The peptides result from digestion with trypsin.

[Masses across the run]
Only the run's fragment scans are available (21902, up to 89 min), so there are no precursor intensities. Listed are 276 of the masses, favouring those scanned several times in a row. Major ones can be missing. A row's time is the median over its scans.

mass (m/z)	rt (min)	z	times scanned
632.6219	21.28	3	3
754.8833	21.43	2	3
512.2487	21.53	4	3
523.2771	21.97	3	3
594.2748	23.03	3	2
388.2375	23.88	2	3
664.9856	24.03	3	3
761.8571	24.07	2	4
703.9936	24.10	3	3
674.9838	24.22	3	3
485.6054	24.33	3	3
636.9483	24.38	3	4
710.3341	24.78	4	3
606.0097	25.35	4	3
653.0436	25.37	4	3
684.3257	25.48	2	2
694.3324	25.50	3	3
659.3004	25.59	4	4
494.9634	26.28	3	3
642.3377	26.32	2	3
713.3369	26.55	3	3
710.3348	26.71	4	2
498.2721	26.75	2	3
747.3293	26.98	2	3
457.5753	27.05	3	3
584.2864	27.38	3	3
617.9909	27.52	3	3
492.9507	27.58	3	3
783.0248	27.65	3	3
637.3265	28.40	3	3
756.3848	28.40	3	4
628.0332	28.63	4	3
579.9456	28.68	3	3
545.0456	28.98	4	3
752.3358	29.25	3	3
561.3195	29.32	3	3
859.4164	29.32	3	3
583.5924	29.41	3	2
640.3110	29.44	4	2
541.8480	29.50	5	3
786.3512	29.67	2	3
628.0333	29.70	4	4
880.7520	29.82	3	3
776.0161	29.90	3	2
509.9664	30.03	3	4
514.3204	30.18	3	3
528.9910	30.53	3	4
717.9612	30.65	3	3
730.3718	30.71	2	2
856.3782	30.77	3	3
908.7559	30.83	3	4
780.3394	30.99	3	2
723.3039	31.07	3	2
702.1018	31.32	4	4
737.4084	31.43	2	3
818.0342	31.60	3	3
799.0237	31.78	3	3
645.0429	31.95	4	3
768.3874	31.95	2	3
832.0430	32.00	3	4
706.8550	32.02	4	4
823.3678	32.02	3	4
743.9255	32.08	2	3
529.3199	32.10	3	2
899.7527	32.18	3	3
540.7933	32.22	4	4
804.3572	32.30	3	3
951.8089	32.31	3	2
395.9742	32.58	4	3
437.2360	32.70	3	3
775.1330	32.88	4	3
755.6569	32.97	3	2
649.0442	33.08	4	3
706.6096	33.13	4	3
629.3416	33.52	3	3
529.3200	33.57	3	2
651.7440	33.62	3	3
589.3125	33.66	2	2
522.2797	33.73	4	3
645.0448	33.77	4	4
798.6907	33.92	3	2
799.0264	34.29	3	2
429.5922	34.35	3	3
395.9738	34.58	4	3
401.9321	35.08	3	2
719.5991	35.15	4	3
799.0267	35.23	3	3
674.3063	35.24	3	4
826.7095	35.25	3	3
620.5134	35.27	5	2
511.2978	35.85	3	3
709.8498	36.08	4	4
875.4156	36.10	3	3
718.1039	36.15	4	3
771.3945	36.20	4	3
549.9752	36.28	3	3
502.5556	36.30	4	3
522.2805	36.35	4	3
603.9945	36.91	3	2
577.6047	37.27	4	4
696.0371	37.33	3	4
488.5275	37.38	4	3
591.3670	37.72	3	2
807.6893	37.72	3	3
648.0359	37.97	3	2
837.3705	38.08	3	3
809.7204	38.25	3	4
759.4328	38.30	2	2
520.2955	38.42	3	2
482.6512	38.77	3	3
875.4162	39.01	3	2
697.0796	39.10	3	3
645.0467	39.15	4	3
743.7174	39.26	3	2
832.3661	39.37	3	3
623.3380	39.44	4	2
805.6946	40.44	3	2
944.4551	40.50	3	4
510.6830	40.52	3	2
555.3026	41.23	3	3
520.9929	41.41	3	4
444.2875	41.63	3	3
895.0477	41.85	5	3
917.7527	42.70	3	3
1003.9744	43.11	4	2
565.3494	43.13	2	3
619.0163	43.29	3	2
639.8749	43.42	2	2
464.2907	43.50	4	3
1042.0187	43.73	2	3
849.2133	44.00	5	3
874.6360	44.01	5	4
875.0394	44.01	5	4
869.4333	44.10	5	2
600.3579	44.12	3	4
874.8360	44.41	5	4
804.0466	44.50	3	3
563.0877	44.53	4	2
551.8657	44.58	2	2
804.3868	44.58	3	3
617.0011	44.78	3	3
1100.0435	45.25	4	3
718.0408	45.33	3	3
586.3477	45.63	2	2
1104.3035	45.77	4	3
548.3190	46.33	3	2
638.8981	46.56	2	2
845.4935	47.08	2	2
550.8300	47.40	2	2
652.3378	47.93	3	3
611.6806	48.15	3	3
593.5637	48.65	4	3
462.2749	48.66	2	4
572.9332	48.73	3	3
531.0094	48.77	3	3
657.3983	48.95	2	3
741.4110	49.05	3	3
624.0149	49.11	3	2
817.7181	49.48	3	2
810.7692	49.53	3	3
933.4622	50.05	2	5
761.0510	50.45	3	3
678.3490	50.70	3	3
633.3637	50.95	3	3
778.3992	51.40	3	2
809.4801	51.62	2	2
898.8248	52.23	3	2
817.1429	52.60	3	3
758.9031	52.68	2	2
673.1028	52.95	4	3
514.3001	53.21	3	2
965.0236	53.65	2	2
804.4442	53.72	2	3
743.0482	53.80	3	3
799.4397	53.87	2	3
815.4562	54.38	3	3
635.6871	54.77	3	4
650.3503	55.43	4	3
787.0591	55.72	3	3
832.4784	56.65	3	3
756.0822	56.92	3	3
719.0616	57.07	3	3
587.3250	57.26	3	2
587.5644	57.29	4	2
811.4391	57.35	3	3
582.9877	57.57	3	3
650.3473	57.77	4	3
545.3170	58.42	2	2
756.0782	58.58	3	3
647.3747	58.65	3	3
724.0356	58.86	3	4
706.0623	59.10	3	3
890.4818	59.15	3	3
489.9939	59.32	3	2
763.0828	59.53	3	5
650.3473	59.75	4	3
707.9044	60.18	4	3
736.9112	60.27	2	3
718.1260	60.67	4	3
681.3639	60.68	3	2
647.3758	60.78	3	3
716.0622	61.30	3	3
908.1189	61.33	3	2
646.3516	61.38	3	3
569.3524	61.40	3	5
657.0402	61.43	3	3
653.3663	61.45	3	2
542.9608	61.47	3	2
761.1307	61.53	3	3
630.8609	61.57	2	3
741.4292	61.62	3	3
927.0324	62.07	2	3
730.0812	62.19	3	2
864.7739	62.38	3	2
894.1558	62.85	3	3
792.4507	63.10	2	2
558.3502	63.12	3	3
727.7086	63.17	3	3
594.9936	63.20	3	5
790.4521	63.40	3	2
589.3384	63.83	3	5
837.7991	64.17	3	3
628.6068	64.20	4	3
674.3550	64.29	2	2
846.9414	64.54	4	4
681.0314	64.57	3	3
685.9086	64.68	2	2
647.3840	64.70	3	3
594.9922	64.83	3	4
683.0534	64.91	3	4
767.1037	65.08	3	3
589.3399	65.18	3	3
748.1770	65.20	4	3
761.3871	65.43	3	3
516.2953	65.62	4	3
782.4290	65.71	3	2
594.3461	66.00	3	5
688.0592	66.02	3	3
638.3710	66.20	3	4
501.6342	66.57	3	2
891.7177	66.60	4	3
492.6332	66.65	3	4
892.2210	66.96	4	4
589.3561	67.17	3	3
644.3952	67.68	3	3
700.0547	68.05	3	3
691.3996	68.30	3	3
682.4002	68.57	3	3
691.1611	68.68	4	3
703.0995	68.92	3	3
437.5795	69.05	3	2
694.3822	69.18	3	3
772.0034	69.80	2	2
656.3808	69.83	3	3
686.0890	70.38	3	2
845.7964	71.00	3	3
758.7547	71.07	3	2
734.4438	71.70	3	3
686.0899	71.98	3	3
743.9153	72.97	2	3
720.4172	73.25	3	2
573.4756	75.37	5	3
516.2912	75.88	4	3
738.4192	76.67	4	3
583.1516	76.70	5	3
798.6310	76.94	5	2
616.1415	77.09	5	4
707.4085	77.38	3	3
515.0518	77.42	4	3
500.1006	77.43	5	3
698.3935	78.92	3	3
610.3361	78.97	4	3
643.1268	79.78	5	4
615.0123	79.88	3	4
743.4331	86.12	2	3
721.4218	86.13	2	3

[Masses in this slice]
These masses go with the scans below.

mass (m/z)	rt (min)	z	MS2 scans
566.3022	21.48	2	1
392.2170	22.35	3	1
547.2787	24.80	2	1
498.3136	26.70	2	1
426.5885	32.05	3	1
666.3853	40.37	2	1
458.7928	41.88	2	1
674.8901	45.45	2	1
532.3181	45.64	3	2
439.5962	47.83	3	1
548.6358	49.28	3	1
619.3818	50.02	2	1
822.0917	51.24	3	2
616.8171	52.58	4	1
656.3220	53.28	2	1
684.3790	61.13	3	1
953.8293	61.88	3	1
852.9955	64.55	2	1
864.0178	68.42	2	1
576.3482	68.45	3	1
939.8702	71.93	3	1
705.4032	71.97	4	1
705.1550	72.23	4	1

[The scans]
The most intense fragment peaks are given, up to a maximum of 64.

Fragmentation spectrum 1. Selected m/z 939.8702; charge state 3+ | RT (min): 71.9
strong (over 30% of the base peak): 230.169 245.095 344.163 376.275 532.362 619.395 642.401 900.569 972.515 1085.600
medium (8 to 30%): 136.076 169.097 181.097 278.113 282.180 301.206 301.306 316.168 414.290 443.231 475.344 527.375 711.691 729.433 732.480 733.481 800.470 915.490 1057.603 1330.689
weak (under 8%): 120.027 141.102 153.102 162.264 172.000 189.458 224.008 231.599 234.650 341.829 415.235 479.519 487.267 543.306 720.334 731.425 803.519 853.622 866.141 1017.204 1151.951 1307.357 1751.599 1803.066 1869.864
Assigned peaks:
imm(Y)	136.076
internal-PA-CO	141.102
internal-PA	169.097
tag ion	230.169
internal-PM(ox)	245.095
internal-YN	278.113
internal-IPA	282.180
b_1	301.206
internal-PM(ox)V	344.163
y_1	376.275
b_2	414.290
internal-PM(ox)VV	443.231
y_2	475.344
b_3	527.375
y_3	532.362
y_4	619.395
b_4	642.401
internal-PM(ox)VVYN	720.334
b_5	729.433
y_5	732.480
b_6	800.470
y_6	803.519
y_7	900.569
b_7	915.490
b_8	972.515
a_9	1057.603
b_9	1085.600
Best hit: (tmt)-AIIDSADGLPM(ox)VVYNIPALSGVK(tmt) - high

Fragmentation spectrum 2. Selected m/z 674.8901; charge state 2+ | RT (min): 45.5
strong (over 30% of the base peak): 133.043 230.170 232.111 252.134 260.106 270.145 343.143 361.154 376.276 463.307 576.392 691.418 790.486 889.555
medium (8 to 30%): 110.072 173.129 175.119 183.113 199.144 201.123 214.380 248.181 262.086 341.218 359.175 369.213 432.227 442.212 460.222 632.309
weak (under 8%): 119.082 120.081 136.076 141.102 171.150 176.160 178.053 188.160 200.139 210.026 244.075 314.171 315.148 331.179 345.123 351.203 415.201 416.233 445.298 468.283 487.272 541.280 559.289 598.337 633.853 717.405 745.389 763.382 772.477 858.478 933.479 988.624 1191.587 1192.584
Assigned peaks: -
Best hit: unknown
Seems to contain ions of: (tmt)-ADTDILMGQR (2+), giving y_1 175.119, b_2 416.233, b_4 632.309, y_6 717.405, b_5 745.389, b_6 858.478, y_8 933.479

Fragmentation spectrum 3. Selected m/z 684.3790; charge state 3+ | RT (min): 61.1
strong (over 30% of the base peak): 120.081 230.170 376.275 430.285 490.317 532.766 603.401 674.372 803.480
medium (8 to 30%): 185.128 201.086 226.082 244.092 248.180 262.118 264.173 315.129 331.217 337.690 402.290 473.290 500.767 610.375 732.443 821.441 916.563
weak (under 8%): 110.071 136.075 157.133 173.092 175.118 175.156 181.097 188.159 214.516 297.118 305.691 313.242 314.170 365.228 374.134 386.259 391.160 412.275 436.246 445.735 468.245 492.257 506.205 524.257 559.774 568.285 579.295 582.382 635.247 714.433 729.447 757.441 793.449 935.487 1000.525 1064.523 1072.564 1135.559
Assigned peaks:
imm(F)	120.081
internal-AL-CO	157.133
internal-EA-CO	173.092
internal-AL	185.128
internal-EA	201.086
internal-NE-H2O	226.082
tag ion	230.170
internal-NE	244.092
internal-FN	262.118
internal-NEA-H2O	297.118
internal-EAL	314.170
internal-NEA	315.129
b_1	331.217
y_1	376.275
internal-FNE	391.160
a_2	402.290
b_2-H2O	412.275
b_2	430.285
y_2-NH3	473.290
y_2	490.317
internal-PM(ox)FN	506.205
y_3	603.401
b_4-CH4SO	610.375
internal-PM(ox)FNE	635.247
b_4	674.372
y_4-H2O	714.433
y_4	732.443
b_5-CH4SO	757.441
a_5	793.449
y_5	803.480
b_5	821.441
y_6	916.563
b_6	935.487
b_7-CH4SO	1000.525
b_7	1064.523
b_8	1135.559
Best hit: (tmt)-TVPM(ox)FNEALAELNK(tmt) - high

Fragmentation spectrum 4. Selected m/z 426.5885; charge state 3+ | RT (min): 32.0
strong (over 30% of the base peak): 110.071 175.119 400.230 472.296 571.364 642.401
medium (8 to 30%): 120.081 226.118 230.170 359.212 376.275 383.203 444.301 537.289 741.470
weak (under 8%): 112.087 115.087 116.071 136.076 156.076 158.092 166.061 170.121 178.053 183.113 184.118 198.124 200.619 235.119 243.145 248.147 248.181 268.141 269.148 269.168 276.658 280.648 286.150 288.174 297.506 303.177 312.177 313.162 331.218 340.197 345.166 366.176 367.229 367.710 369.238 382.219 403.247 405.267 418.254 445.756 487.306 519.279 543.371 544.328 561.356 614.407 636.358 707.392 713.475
Assigned peaks:
imm(H)	110.071
imm(R-NH3)	112.087
y_1-NH3	158.092
y_1	175.119
internal-PQ-CO	198.124
y_3 2+	200.619
internal-PQ	226.118
tag ion	230.170
internal-HP	235.119
y_4 2+	269.148
y_2-NH3	286.150
y_2	303.177
a_1	331.218
b_1	359.212
y_3-H2O	382.219
y_3-NH3	383.203
y_3	400.230
a_2	444.301
b_2	472.296
y_4-H2O	519.279
y_4	537.289
a_3	543.371
b_3	571.364
a_4	614.407
y_5	636.358
b_4	642.401
y_6	707.392
a_5	713.475
b_5	741.470
Best hit: (tmt)-EIVAVHPQR - high

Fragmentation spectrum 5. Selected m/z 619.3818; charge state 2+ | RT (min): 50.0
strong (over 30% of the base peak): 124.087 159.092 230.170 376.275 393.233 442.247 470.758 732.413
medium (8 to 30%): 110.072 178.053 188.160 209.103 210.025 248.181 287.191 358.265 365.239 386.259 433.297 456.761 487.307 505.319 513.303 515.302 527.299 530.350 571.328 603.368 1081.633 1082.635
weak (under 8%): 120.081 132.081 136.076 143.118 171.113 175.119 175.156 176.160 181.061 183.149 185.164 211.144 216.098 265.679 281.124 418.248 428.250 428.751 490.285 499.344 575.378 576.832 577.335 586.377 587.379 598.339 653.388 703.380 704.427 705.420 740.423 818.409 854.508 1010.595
Assigned peaks:
imm(F)	120.081
tag ion	230.170
b_1	287.191
a_2	358.265
y_1	376.275
b_2	386.259
y_2-H2O	487.307
b_3	499.344
y_2	505.319
b_4	586.377
Best hit: (tmt)-GVISFEK(tmt) - fairly high

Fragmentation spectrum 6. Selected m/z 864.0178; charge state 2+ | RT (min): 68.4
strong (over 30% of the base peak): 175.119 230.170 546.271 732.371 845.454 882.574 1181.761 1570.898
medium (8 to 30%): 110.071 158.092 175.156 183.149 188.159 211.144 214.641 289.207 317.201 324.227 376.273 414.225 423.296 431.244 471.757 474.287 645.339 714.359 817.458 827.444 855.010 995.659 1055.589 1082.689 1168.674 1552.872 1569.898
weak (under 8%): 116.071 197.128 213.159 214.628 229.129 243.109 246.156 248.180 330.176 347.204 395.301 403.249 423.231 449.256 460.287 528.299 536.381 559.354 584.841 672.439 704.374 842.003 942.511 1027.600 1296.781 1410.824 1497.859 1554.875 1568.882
Assigned peaks:
y_1-NH3	158.092
y_1	175.119
internal-LP-CO	183.149
internal-LP	211.144
internal-LV	213.159
y_2-NH3	229.129
tag ion	230.170
y_2	246.156
a_1	289.207
b_1	317.201
internal-LPI	324.227
y_3-NH3	330.176
y_3	347.204
a_2	403.249
internal-PILV	423.296
b_2	431.244
y_4	460.287
internal-PILVL	536.381
b_3	546.271
y_5	559.354
b_4	645.339
y_6	672.439
a_5	704.374
b_5-H2O	714.359
b_5	732.371
a_6	817.458
b_6-H2O	827.444
b_6	845.454
precursor-H2O 2+	855.010
y_8	882.574
b_7	942.511
y_9	995.659
a_8	1027.600
b_8	1055.589
y_10	1082.689
b_9	1168.674
y_11	1181.761
y_12	1296.781
y_13	1410.824
Best hit: (tmt)-SNDVSLPILVLTAR - high

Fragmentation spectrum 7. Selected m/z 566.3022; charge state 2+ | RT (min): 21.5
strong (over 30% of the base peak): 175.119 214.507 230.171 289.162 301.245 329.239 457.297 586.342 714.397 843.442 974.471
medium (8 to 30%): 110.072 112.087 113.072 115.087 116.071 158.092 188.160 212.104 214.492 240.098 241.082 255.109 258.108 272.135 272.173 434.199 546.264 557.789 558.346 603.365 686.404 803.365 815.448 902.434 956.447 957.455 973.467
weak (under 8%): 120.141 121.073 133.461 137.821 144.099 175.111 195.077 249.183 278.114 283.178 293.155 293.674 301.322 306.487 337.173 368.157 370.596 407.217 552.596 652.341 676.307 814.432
Assigned peaks:
imm(R-NH3)	112.087
y_1-NH3	158.092
y_1	175.119
tag ion	230.171
internal-QE-H2O	240.098
internal-QE	258.108
y_2-NH3	272.135
y_2	289.162
a_1	301.245
b_1	329.239
b_2	457.297
y_4	546.264
precursor-NH3 2+	557.789
a_3	558.346
b_3	586.342
a_4	686.404
b_4	714.397
y_6	803.365
a_5	815.448
b_5	843.442
Best hit: (tmt)-VQEQENR - high

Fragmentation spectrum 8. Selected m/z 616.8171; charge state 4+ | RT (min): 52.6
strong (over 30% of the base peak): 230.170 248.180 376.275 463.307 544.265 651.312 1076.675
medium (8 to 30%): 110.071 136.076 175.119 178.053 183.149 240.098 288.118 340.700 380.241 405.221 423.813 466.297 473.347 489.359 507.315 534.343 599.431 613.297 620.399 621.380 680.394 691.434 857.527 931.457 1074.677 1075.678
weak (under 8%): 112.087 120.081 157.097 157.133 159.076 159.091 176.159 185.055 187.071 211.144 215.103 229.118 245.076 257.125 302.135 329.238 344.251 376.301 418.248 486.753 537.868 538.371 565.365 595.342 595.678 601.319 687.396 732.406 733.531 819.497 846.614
Assigned peaks:
imm(H)	110.071
imm(Y)	136.076
tag ion	230.170
b_1	329.238
b_4 2+	340.700
y_1	376.275
b_5 2+	405.221
y_2	463.307
b_2	466.297
b_6 2+	486.753
y_3	534.343
b_7 2+	544.265
b_3	565.365
y_4	621.380
b_9 2+	651.312
b_4	680.394
y_5-NH3	732.406
Best hit: (tmt)-VHVDEYDVDVIDSQSASK(tmt) - fairly high

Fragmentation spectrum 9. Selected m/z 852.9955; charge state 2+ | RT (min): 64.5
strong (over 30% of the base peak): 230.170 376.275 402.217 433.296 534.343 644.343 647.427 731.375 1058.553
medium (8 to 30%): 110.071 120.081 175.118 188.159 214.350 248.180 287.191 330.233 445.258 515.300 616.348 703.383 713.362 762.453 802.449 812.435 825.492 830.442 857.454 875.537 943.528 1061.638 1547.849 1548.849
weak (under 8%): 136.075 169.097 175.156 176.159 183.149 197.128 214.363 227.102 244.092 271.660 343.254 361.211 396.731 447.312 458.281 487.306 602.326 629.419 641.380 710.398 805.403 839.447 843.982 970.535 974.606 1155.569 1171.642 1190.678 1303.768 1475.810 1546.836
Assigned peaks:
tag ion	230.170
b_1	287.191
y_1	376.275
b_2	402.217
y_2	433.296
a_3	487.306
b_3	515.300
y_3	534.343
a_4	616.348
y_4-H2O	629.419
b_4	644.343
y_4	647.427
a_5	703.383
b_5-H2O	713.362
b_5	731.375
y_5	762.453
a_6	802.449
b_6-H2O	812.435
b_6	830.442
precursor-H2O 2+	843.982
y_6	875.537
b_7	943.528
y_7	974.606
b_8	1058.553
y_8	1061.638
b_9	1171.642
y_9	1190.678
y_10	1303.768
Best hit: (tmt)-GDLESVLDLTGK(tmt) - high

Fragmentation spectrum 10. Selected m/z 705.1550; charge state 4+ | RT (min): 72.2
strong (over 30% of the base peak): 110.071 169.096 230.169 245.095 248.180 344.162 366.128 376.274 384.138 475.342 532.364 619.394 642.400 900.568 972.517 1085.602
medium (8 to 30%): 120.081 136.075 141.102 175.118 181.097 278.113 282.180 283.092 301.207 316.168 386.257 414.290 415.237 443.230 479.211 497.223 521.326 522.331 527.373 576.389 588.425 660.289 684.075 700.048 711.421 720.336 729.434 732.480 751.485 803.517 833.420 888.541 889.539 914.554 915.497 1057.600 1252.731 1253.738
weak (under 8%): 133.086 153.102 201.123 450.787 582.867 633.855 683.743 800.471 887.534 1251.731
The same neutral mass as scan 1, in a different charge state and at about the same time. The peaks in common include scan 1's b_9, y_1, y_2, y_3, y_4, y_5, y_6 and y_7.
Assigned peaks:
imm(Y)	136.075
internal-PA-CO	141.102
internal-PA	169.096
internal-LS	201.123
tag ion	230.169
internal-PM(ox)	245.095
internal-YN	278.113
internal-IPA	282.180
b_1	301.207
internal-PM(ox)V	344.162
y_1	376.274
b_2	414.290
internal-PM(ox)VV	443.230
y_7 2+	450.787
y_2	475.342
b_3	527.373
y_3	532.364
y_4	619.394
b_4	642.400
b_5-H2O	711.421
internal-PM(ox)VVYN	720.336
b_5	729.434
y_5	732.480
b_6	800.471
y_6	803.517
y_7	900.568
b_7	915.497
b_8	972.517
a_9	1057.600
b_9	1085.602
Best hit: (tmt)-AIIDSADGLPM(ox)VVYNIPALSGVK(tmt) - fairly high

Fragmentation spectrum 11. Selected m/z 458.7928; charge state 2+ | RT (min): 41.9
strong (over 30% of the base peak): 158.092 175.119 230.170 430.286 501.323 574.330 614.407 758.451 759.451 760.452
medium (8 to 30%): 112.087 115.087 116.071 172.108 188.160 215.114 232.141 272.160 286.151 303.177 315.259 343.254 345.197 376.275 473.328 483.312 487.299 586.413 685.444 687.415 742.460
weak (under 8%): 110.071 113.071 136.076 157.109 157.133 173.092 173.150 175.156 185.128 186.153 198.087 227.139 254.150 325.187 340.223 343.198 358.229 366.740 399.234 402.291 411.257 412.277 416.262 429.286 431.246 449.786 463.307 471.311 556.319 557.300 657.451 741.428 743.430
Assigned peaks:
imm(R-NH3)	112.087
y_1-H2O	157.109
internal-AL-CO	157.133
y_1-NH3	158.092
y_1	175.119
internal-AL	185.128
y_2-NH3	215.114
tag ion	230.170
y_2	232.141
internal-SAL-H2O	254.150
internal-SAL	272.160
y_3-NH3	286.151
y_3	303.177
a_1	315.259
internal-SALA	343.198
b_1	343.254
y_4-NH3	399.234
a_2	402.291
b_2-H2O	412.277
y_4	416.262
b_2	430.286
precursor-H2O 2+	449.786
a_3	473.328
b_3-H2O	483.312
y_5	487.299
b_3	501.323
y_6-H2O	556.319
y_6-NH3	557.300
y_6	574.330
a_4	586.413
b_4	614.407
a_5	657.451
b_5	685.444
b_6	742.460
Best hit: (tmt)-LSALAGR - high

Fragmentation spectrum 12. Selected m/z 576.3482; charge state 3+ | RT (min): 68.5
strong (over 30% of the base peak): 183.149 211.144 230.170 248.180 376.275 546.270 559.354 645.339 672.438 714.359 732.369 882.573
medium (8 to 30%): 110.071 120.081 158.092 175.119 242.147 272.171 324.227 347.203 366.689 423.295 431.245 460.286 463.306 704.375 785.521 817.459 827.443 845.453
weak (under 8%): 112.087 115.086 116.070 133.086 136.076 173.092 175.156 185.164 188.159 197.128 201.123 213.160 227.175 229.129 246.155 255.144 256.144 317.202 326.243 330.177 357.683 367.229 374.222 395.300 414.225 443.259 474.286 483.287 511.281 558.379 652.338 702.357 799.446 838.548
The same neutral mass as scan 6, at another charge and at about the same time. The peaks in common include scan 6's b_6, y_1, y_2, y_3, y_4, y_5, y_6 and y_8.
Assigned peaks:
imm(R-NH3)	112.087
y_1-NH3	158.092
internal-TA	173.092
y_1	175.119
internal-LP-CO	183.149
internal-LV-CO	185.164
internal-SL	201.123
internal-LP	211.144
internal-LV	213.160
internal-IL	227.175
y_2-NH3	229.129
tag ion	230.170
y_2	246.155
b_1	317.202
internal-LPI	324.227
internal-ILV	326.243
y_3-NH3	330.177
y_3	347.203
internal-PILV	423.295
b_2	431.245
y_4-NH3	443.259
y_4	460.286
b_3	546.270
y_5	559.354
b_4	645.339
y_6	672.438
a_5	704.375
b_5-H2O	714.359
b_5	732.369
y_7	785.521
a_6	817.459
b_6-H2O	827.443
b_6	845.453
y_8	882.573
Best hit: (tmt)-SNDVSLPILVLTAR - high

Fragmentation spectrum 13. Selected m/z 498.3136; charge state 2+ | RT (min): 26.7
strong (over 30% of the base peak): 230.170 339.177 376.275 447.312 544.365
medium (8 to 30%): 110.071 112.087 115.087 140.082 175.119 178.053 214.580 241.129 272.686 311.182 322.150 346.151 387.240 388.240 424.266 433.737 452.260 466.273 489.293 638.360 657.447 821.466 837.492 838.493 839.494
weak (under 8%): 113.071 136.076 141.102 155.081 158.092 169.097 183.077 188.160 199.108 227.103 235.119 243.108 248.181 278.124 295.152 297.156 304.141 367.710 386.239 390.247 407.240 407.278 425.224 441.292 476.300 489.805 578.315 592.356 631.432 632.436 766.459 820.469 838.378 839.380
Assigned peaks: -
Best hit: none found

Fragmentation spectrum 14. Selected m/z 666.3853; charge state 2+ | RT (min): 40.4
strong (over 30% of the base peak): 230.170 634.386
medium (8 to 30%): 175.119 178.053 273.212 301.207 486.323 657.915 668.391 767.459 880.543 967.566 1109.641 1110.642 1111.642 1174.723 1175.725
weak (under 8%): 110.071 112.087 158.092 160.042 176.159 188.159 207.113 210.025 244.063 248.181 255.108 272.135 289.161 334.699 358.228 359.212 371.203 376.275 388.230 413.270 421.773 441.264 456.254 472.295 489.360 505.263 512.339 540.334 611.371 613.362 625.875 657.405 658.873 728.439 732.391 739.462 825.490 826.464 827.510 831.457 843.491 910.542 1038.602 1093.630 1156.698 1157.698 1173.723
Assigned peaks:
imm(R-NH3)	112.087
y_1-NH3	158.092
y_1	175.119
tag ion	230.170
y_2-NH3	272.135
a_1	273.212
y_2	289.161
b_1	301.207
b_2	358.228
y_3-NH3	371.203
y_3	388.230
b_3-CH4SO	441.264
b_3	505.263
b_4-CH4SO	540.334
b_5-CH4SO	611.371
precursor-CH4SO 2+	634.386
y_6	657.405
b_6-CH4SO	668.391
y_7	728.439
b_6	732.391
b_7-CH4SO	767.459
y_8	827.510
b_7	831.457
b_8-CH4SO	880.543
y_9-CH4SO	910.542
y_10-CH4SO	967.566
Best hit: (tmt)-AGM(ox)VAGVIVNR - high

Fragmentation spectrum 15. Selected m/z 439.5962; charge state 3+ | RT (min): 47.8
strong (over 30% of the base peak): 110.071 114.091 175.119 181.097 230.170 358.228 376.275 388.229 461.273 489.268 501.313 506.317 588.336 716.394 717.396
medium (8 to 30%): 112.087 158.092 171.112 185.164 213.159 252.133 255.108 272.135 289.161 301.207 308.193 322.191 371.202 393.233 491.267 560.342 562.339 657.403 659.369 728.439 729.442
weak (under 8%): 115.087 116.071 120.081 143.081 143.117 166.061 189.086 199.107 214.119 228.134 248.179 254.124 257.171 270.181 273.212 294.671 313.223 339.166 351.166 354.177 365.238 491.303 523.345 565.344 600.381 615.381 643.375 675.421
Assigned peaks:
imm(R-NH3)	112.087
internal-VA-CO	143.117
y_1-NH3	158.092
internal-VA	171.112
y_1	175.119
internal-VI-CO	185.164
internal-VI	213.159
internal-VN	214.119
internal-VAG	228.134
tag ion	230.170
internal-GVI	270.181
y_2-NH3	272.135
a_1	273.212
y_2	289.161
b_1	301.207
b_2	358.228
y_3-NH3	371.202
y_3	388.229
a_3	461.273
b_3	489.268
y_4	501.313
a_4	560.342
b_4	588.336
y_5	600.381
y_6	657.403
b_5	659.369
b_6	716.394
b_6 isotope	717.396
y_7	728.439
y_7 isotope	729.442
Best hit: (tmt)-AGMVAGVIVNR isolated at M+1 - high

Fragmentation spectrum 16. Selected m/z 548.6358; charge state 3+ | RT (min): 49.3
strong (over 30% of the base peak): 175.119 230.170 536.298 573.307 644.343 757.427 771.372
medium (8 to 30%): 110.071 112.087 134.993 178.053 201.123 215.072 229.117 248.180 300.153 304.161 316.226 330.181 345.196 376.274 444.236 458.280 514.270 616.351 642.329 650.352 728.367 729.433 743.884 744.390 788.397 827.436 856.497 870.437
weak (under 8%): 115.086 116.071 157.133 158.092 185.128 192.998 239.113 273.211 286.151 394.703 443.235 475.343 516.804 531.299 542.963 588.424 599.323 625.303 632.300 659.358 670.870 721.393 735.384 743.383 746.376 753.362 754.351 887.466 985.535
Assigned peaks:
imm(R-NH3)	112.087
internal-AL-CO	157.133
y_1-NH3	158.092
y_1	175.119
internal-AL	185.128
internal-ID-CO	201.123
internal-ID	229.117
tag ion	230.170
y_2-H2O	286.151
internal-IDA	300.153
y_2	304.161
y_5 2+	330.181
b_1	345.196
y_6 2+	394.703
y_3-NH3	443.235
y_7 2+	444.236
b_2	458.280
y_4-NH3	514.270
y_4	531.299
y_9 2+	536.298
precursor-NH3 3+	542.963
b_3	573.307
a_4	616.351
y_5-NH3	642.329
b_4	644.343
y_11 2+	650.352
y_5	659.358
b_10 2+	670.870
a_5	729.433
b_11 2+	735.384
b_5	757.427
y_6-NH3	771.372
y_6	788.397
b_6	856.497
y_7-NH3	870.437
y_7	887.466
b_7	985.535
Best hit: (tmt)-DIDALVEQARER - high

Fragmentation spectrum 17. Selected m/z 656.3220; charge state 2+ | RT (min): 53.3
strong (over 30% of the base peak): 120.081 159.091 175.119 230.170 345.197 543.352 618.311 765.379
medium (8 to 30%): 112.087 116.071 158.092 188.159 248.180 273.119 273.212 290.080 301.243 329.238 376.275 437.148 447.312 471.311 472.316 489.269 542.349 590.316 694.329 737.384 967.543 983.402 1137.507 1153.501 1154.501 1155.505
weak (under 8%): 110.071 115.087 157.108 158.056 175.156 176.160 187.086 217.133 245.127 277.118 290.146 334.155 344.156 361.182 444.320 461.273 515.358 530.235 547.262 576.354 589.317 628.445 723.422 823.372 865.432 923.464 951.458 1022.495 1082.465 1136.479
Assigned peaks:
imm(R-NH3)	112.087
imm(F)	120.081
y_1-H2O	157.108
y_1-NH3	158.092
imm(W)	159.091
y_1	175.119
tag ion	230.170
y_2-NH3	273.119
internal-EF	277.118
internal-C(cam)E	290.080
y_2	290.146
a_1	301.243
b_1	329.238
internal-FW	334.155
y_3-NH3	344.156
y_3	361.182
internal-C(cam)EF	437.148
a_2	461.273
b_2	489.269
y_4-NH3	530.235
y_4	547.262
a_3	590.316
b_3	618.311
y_5	694.329
a_4	737.384
b_4	765.379
y_6	823.372
a_5	923.464
b_5	951.458
y_7	983.402
b_6	1022.495
Best hit: (tmt)-VC(cam)EFWADR - high
Probably co-isolated: (tmt)-DPFFEAK(tmt) (2+), giving y_1 376.275, y_2 447.312, y_3 576.354, b_3 589.317, y_4 723.422, b_5 865.432, y_6 967.543

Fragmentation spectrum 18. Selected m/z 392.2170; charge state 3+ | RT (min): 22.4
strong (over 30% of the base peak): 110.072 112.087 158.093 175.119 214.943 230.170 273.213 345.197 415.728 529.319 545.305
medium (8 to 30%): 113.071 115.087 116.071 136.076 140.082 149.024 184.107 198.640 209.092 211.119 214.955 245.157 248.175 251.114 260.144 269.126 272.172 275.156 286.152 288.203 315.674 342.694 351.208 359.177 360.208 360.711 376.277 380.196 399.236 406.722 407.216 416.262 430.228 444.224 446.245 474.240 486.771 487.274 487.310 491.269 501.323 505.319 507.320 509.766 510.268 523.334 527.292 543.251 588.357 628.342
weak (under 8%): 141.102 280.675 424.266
Assigned peaks:
imm(R-NH3)	112.087
y_1-NH3	158.093
y_1	175.119
tag ion	230.170
internal-ER	286.152
y_2	288.203
b_3 2+	315.674
y_5-NH3 2+	342.694
b_1	345.197
y_5 2+	351.208
b_4 2+	380.196
y_3-NH3	399.236
y_6-H2O 2+	406.722
y_6-NH3 2+	407.216
y_6 2+	415.728
y_3	416.262
b_5 2+	444.224
a_2	446.245
b_2	474.240
y_4-H2O	527.292
internal-EREQ	543.251
y_4	545.305
Best hit: (tmt)-DEREQLR - high

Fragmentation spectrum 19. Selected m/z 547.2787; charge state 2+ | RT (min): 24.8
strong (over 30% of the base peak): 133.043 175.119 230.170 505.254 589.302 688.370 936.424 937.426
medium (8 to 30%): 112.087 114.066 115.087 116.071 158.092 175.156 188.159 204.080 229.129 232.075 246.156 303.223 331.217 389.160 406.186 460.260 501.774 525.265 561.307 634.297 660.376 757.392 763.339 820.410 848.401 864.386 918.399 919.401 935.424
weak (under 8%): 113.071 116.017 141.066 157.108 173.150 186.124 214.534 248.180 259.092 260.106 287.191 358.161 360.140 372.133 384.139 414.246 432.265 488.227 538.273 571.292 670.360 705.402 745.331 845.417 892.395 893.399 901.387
Assigned peaks:
imm(R-NH3)	112.087
imm(C(cam))	133.043
y_1-H2O	157.108
y_1-NH3	158.092
y_1	175.119
internal-C(cam)A-CO	204.080
y_2-NH3	229.129
tag ion	230.170
internal-C(cam)A	232.075
y_2	246.156
internal-EE	259.092
internal-VC(cam)	260.106
a_1	303.223
b_1	331.217
internal-EEV	358.161
y_3-NH3	389.160
y_3	406.186
a_2	432.265
b_2	460.260
y_4-NH3	488.227
y_4	505.254
precursor-H2O 2+	538.273
a_3	561.307
b_3-H2O	571.292
b_3	589.302
y_5	634.297
a_4	660.376
b_4-H2O	670.360
b_4	688.370
y_6-H2O	745.331
y_6	763.339
a_5	820.410
b_5	848.401
Best hit: (tmt)-TEEVC(cam)AR - high

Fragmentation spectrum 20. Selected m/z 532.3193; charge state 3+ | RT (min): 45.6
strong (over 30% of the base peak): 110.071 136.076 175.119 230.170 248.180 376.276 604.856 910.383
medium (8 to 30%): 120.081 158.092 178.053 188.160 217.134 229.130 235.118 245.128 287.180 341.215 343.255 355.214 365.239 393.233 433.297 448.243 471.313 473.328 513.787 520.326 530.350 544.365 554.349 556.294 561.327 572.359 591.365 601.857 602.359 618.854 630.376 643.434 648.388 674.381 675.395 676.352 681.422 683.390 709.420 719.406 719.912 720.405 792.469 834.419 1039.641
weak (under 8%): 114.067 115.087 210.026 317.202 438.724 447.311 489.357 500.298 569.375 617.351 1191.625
Assigned peaks: -
Best hit: unassigned

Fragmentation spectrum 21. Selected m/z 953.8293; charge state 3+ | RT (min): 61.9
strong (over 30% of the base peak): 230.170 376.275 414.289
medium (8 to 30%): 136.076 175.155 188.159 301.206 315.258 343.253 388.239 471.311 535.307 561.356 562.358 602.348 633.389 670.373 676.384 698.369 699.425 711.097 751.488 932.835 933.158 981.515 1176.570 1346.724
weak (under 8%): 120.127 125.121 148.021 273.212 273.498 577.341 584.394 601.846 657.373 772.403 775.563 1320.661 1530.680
Assigned peaks:
imm(Y)	136.076
tag ion	230.170
y_1	376.275
b_2	388.239
b_3	535.307
y_2	562.358
y_8 2+	601.846
y_8 2+ isotope	602.348
y_3	633.389
a_4	670.373
b_4	698.369
y_11 2+	772.403
Best hit: (tmt)-TGFYM(ox)SLIGTPDEQRVADAWK(tmt) - fairly high

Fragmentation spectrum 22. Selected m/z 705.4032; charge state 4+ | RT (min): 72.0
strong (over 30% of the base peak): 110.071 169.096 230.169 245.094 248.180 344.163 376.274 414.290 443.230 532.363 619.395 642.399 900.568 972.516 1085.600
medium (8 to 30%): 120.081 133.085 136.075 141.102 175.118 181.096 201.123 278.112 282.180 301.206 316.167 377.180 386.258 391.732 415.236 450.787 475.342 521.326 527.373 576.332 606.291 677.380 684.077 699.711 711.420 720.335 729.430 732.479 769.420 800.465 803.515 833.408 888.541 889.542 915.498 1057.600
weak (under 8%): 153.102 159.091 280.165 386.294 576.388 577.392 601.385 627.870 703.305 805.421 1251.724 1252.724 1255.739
Assigned peaks:
imm(Y)	136.075
internal-PA-CO	141.102
internal-PA	169.096
internal-LS	201.123
tag ion	230.169
internal-PM(ox)	245.094
internal-YN	278.112
internal-IPA	282.180
b_1	301.206
internal-PM(ox)V	344.163
y_1	376.274
internal-VYN	377.180
a_2	386.294
b_2	414.290
internal-PM(ox)VV	443.230
y_7 2+	450.787
y_2	475.342
b_3	527.373
y_3	532.363
y_4-H2O	601.385
internal-PM(ox)VVY	606.291
y_4	619.395
b_4	642.399
b_5-H2O	711.420
internal-PM(ox)VVYN	720.335
b_5	729.430
y_5	732.479
b_6	800.465
y_6	803.515
y_7	900.568
b_7	915.498
b_8	972.516
a_9	1057.600
b_9	1085.600
Best hit: (tmt)-AIIDSADGLPM(ox)VVYNIPALSGVK(tmt) isolated at M+1 - fairly high

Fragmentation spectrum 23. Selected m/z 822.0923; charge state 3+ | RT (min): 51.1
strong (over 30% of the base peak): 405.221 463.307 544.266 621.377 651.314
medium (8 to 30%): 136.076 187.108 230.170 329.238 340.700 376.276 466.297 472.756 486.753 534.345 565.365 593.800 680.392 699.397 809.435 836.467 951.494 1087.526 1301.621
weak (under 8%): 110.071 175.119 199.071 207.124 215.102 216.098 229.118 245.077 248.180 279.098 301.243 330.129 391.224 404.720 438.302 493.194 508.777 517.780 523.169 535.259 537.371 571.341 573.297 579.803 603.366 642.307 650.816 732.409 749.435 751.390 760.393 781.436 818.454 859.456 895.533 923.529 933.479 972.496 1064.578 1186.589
The same neutral mass as scan 8, in a different charge state. The peaks in common include that scan's b_5 2+, b_6 2+, b_7 2+, b_9 2+, y_1, y_2, y_3 and y_4.
Assigned peaks:
imm(H)	110.071
imm(Y)	136.076
internal-VD-CO	187.108
internal-VD	215.102
internal-SQ	216.098
internal-ID	229.118
tag ion	230.170
internal-DE	245.077
internal-YD	279.098
a_1	301.243
b_1	329.238
internal-DVD	330.129
b_4 2+	340.700
y_1	376.276
b_5 2+	405.221
a_2	438.302
y_2	463.307
b_2	466.297
b_6 2+	486.753
internal-YDVD	493.194
internal-DEYD	523.169
y_3	534.345
b_7-H2O 2+	535.259
a_3	537.371
b_7 2+	544.266
b_3	565.365
b_8 2+	593.800
y_4-H2O	603.366
y_4	621.377
b_9-H2O 2+	642.307
b_9 2+	651.314
b_4	680.392
y_5-NH3	732.409
y_5	749.435
a_5	781.436
b_5	809.435
y_6-H2O	818.454
y_6	836.467
y_7-H2O	933.479
y_7	951.494
b_6	972.496
y_8	1064.578
b_7	1087.526
b_8	1186.589
b_9	1301.621
Best hit: (tmt)-VHVDEYDVDVIDSQSASK(tmt) - high

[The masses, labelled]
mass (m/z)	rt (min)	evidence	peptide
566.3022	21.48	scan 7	(tmt)-VQEQENR
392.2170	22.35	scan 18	(tmt)-DEREQLR
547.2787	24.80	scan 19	(tmt)-TEEVC(cam)AR
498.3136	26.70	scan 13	unknown
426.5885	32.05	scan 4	(tmt)-EIVAVHPQR
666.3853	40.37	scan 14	(tmt)-AGM(ox)VAGVIVNR
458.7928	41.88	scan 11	(tmt)-LSALAGR
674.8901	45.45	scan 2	unknown
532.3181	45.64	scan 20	unknown
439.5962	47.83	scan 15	(tmt)-AGMVAGVIVNR isolated at M+1
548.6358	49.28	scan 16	(tmt)-DIDALVEQARER
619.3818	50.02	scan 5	(tmt)-GVISFEK(tmt)
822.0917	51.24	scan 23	(tmt)-VHVDEYDVDVIDSQSASK(tmt)
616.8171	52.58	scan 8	(tmt)-VHVDEYDVDVIDSQSASK(tmt)
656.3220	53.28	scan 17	(tmt)-VC(cam)EFWADR
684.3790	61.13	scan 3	(tmt)-TVPM(ox)FNEALAELNK(tmt)
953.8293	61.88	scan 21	(tmt)-TGFYM(ox)SLIGTPDEQRVADAWK(tmt)
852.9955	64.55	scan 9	(tmt)-GDLESVLDLTGK(tmt)
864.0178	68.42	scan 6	(tmt)-SNDVSLPILVLTAR
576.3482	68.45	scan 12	(tmt)-SNDVSLPILVLTAR
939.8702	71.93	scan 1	(tmt)-AIIDSADGLPM(ox)VVYNIPALSGVK(tmt)
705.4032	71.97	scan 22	(tmt)-AIIDSADGLPM(ox)VVYNIPALSGVK(tmt) isolated at M+1
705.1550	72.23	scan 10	(tmt)-AIIDSADGLPM(ox)VVYNIPALSGVK(tmt)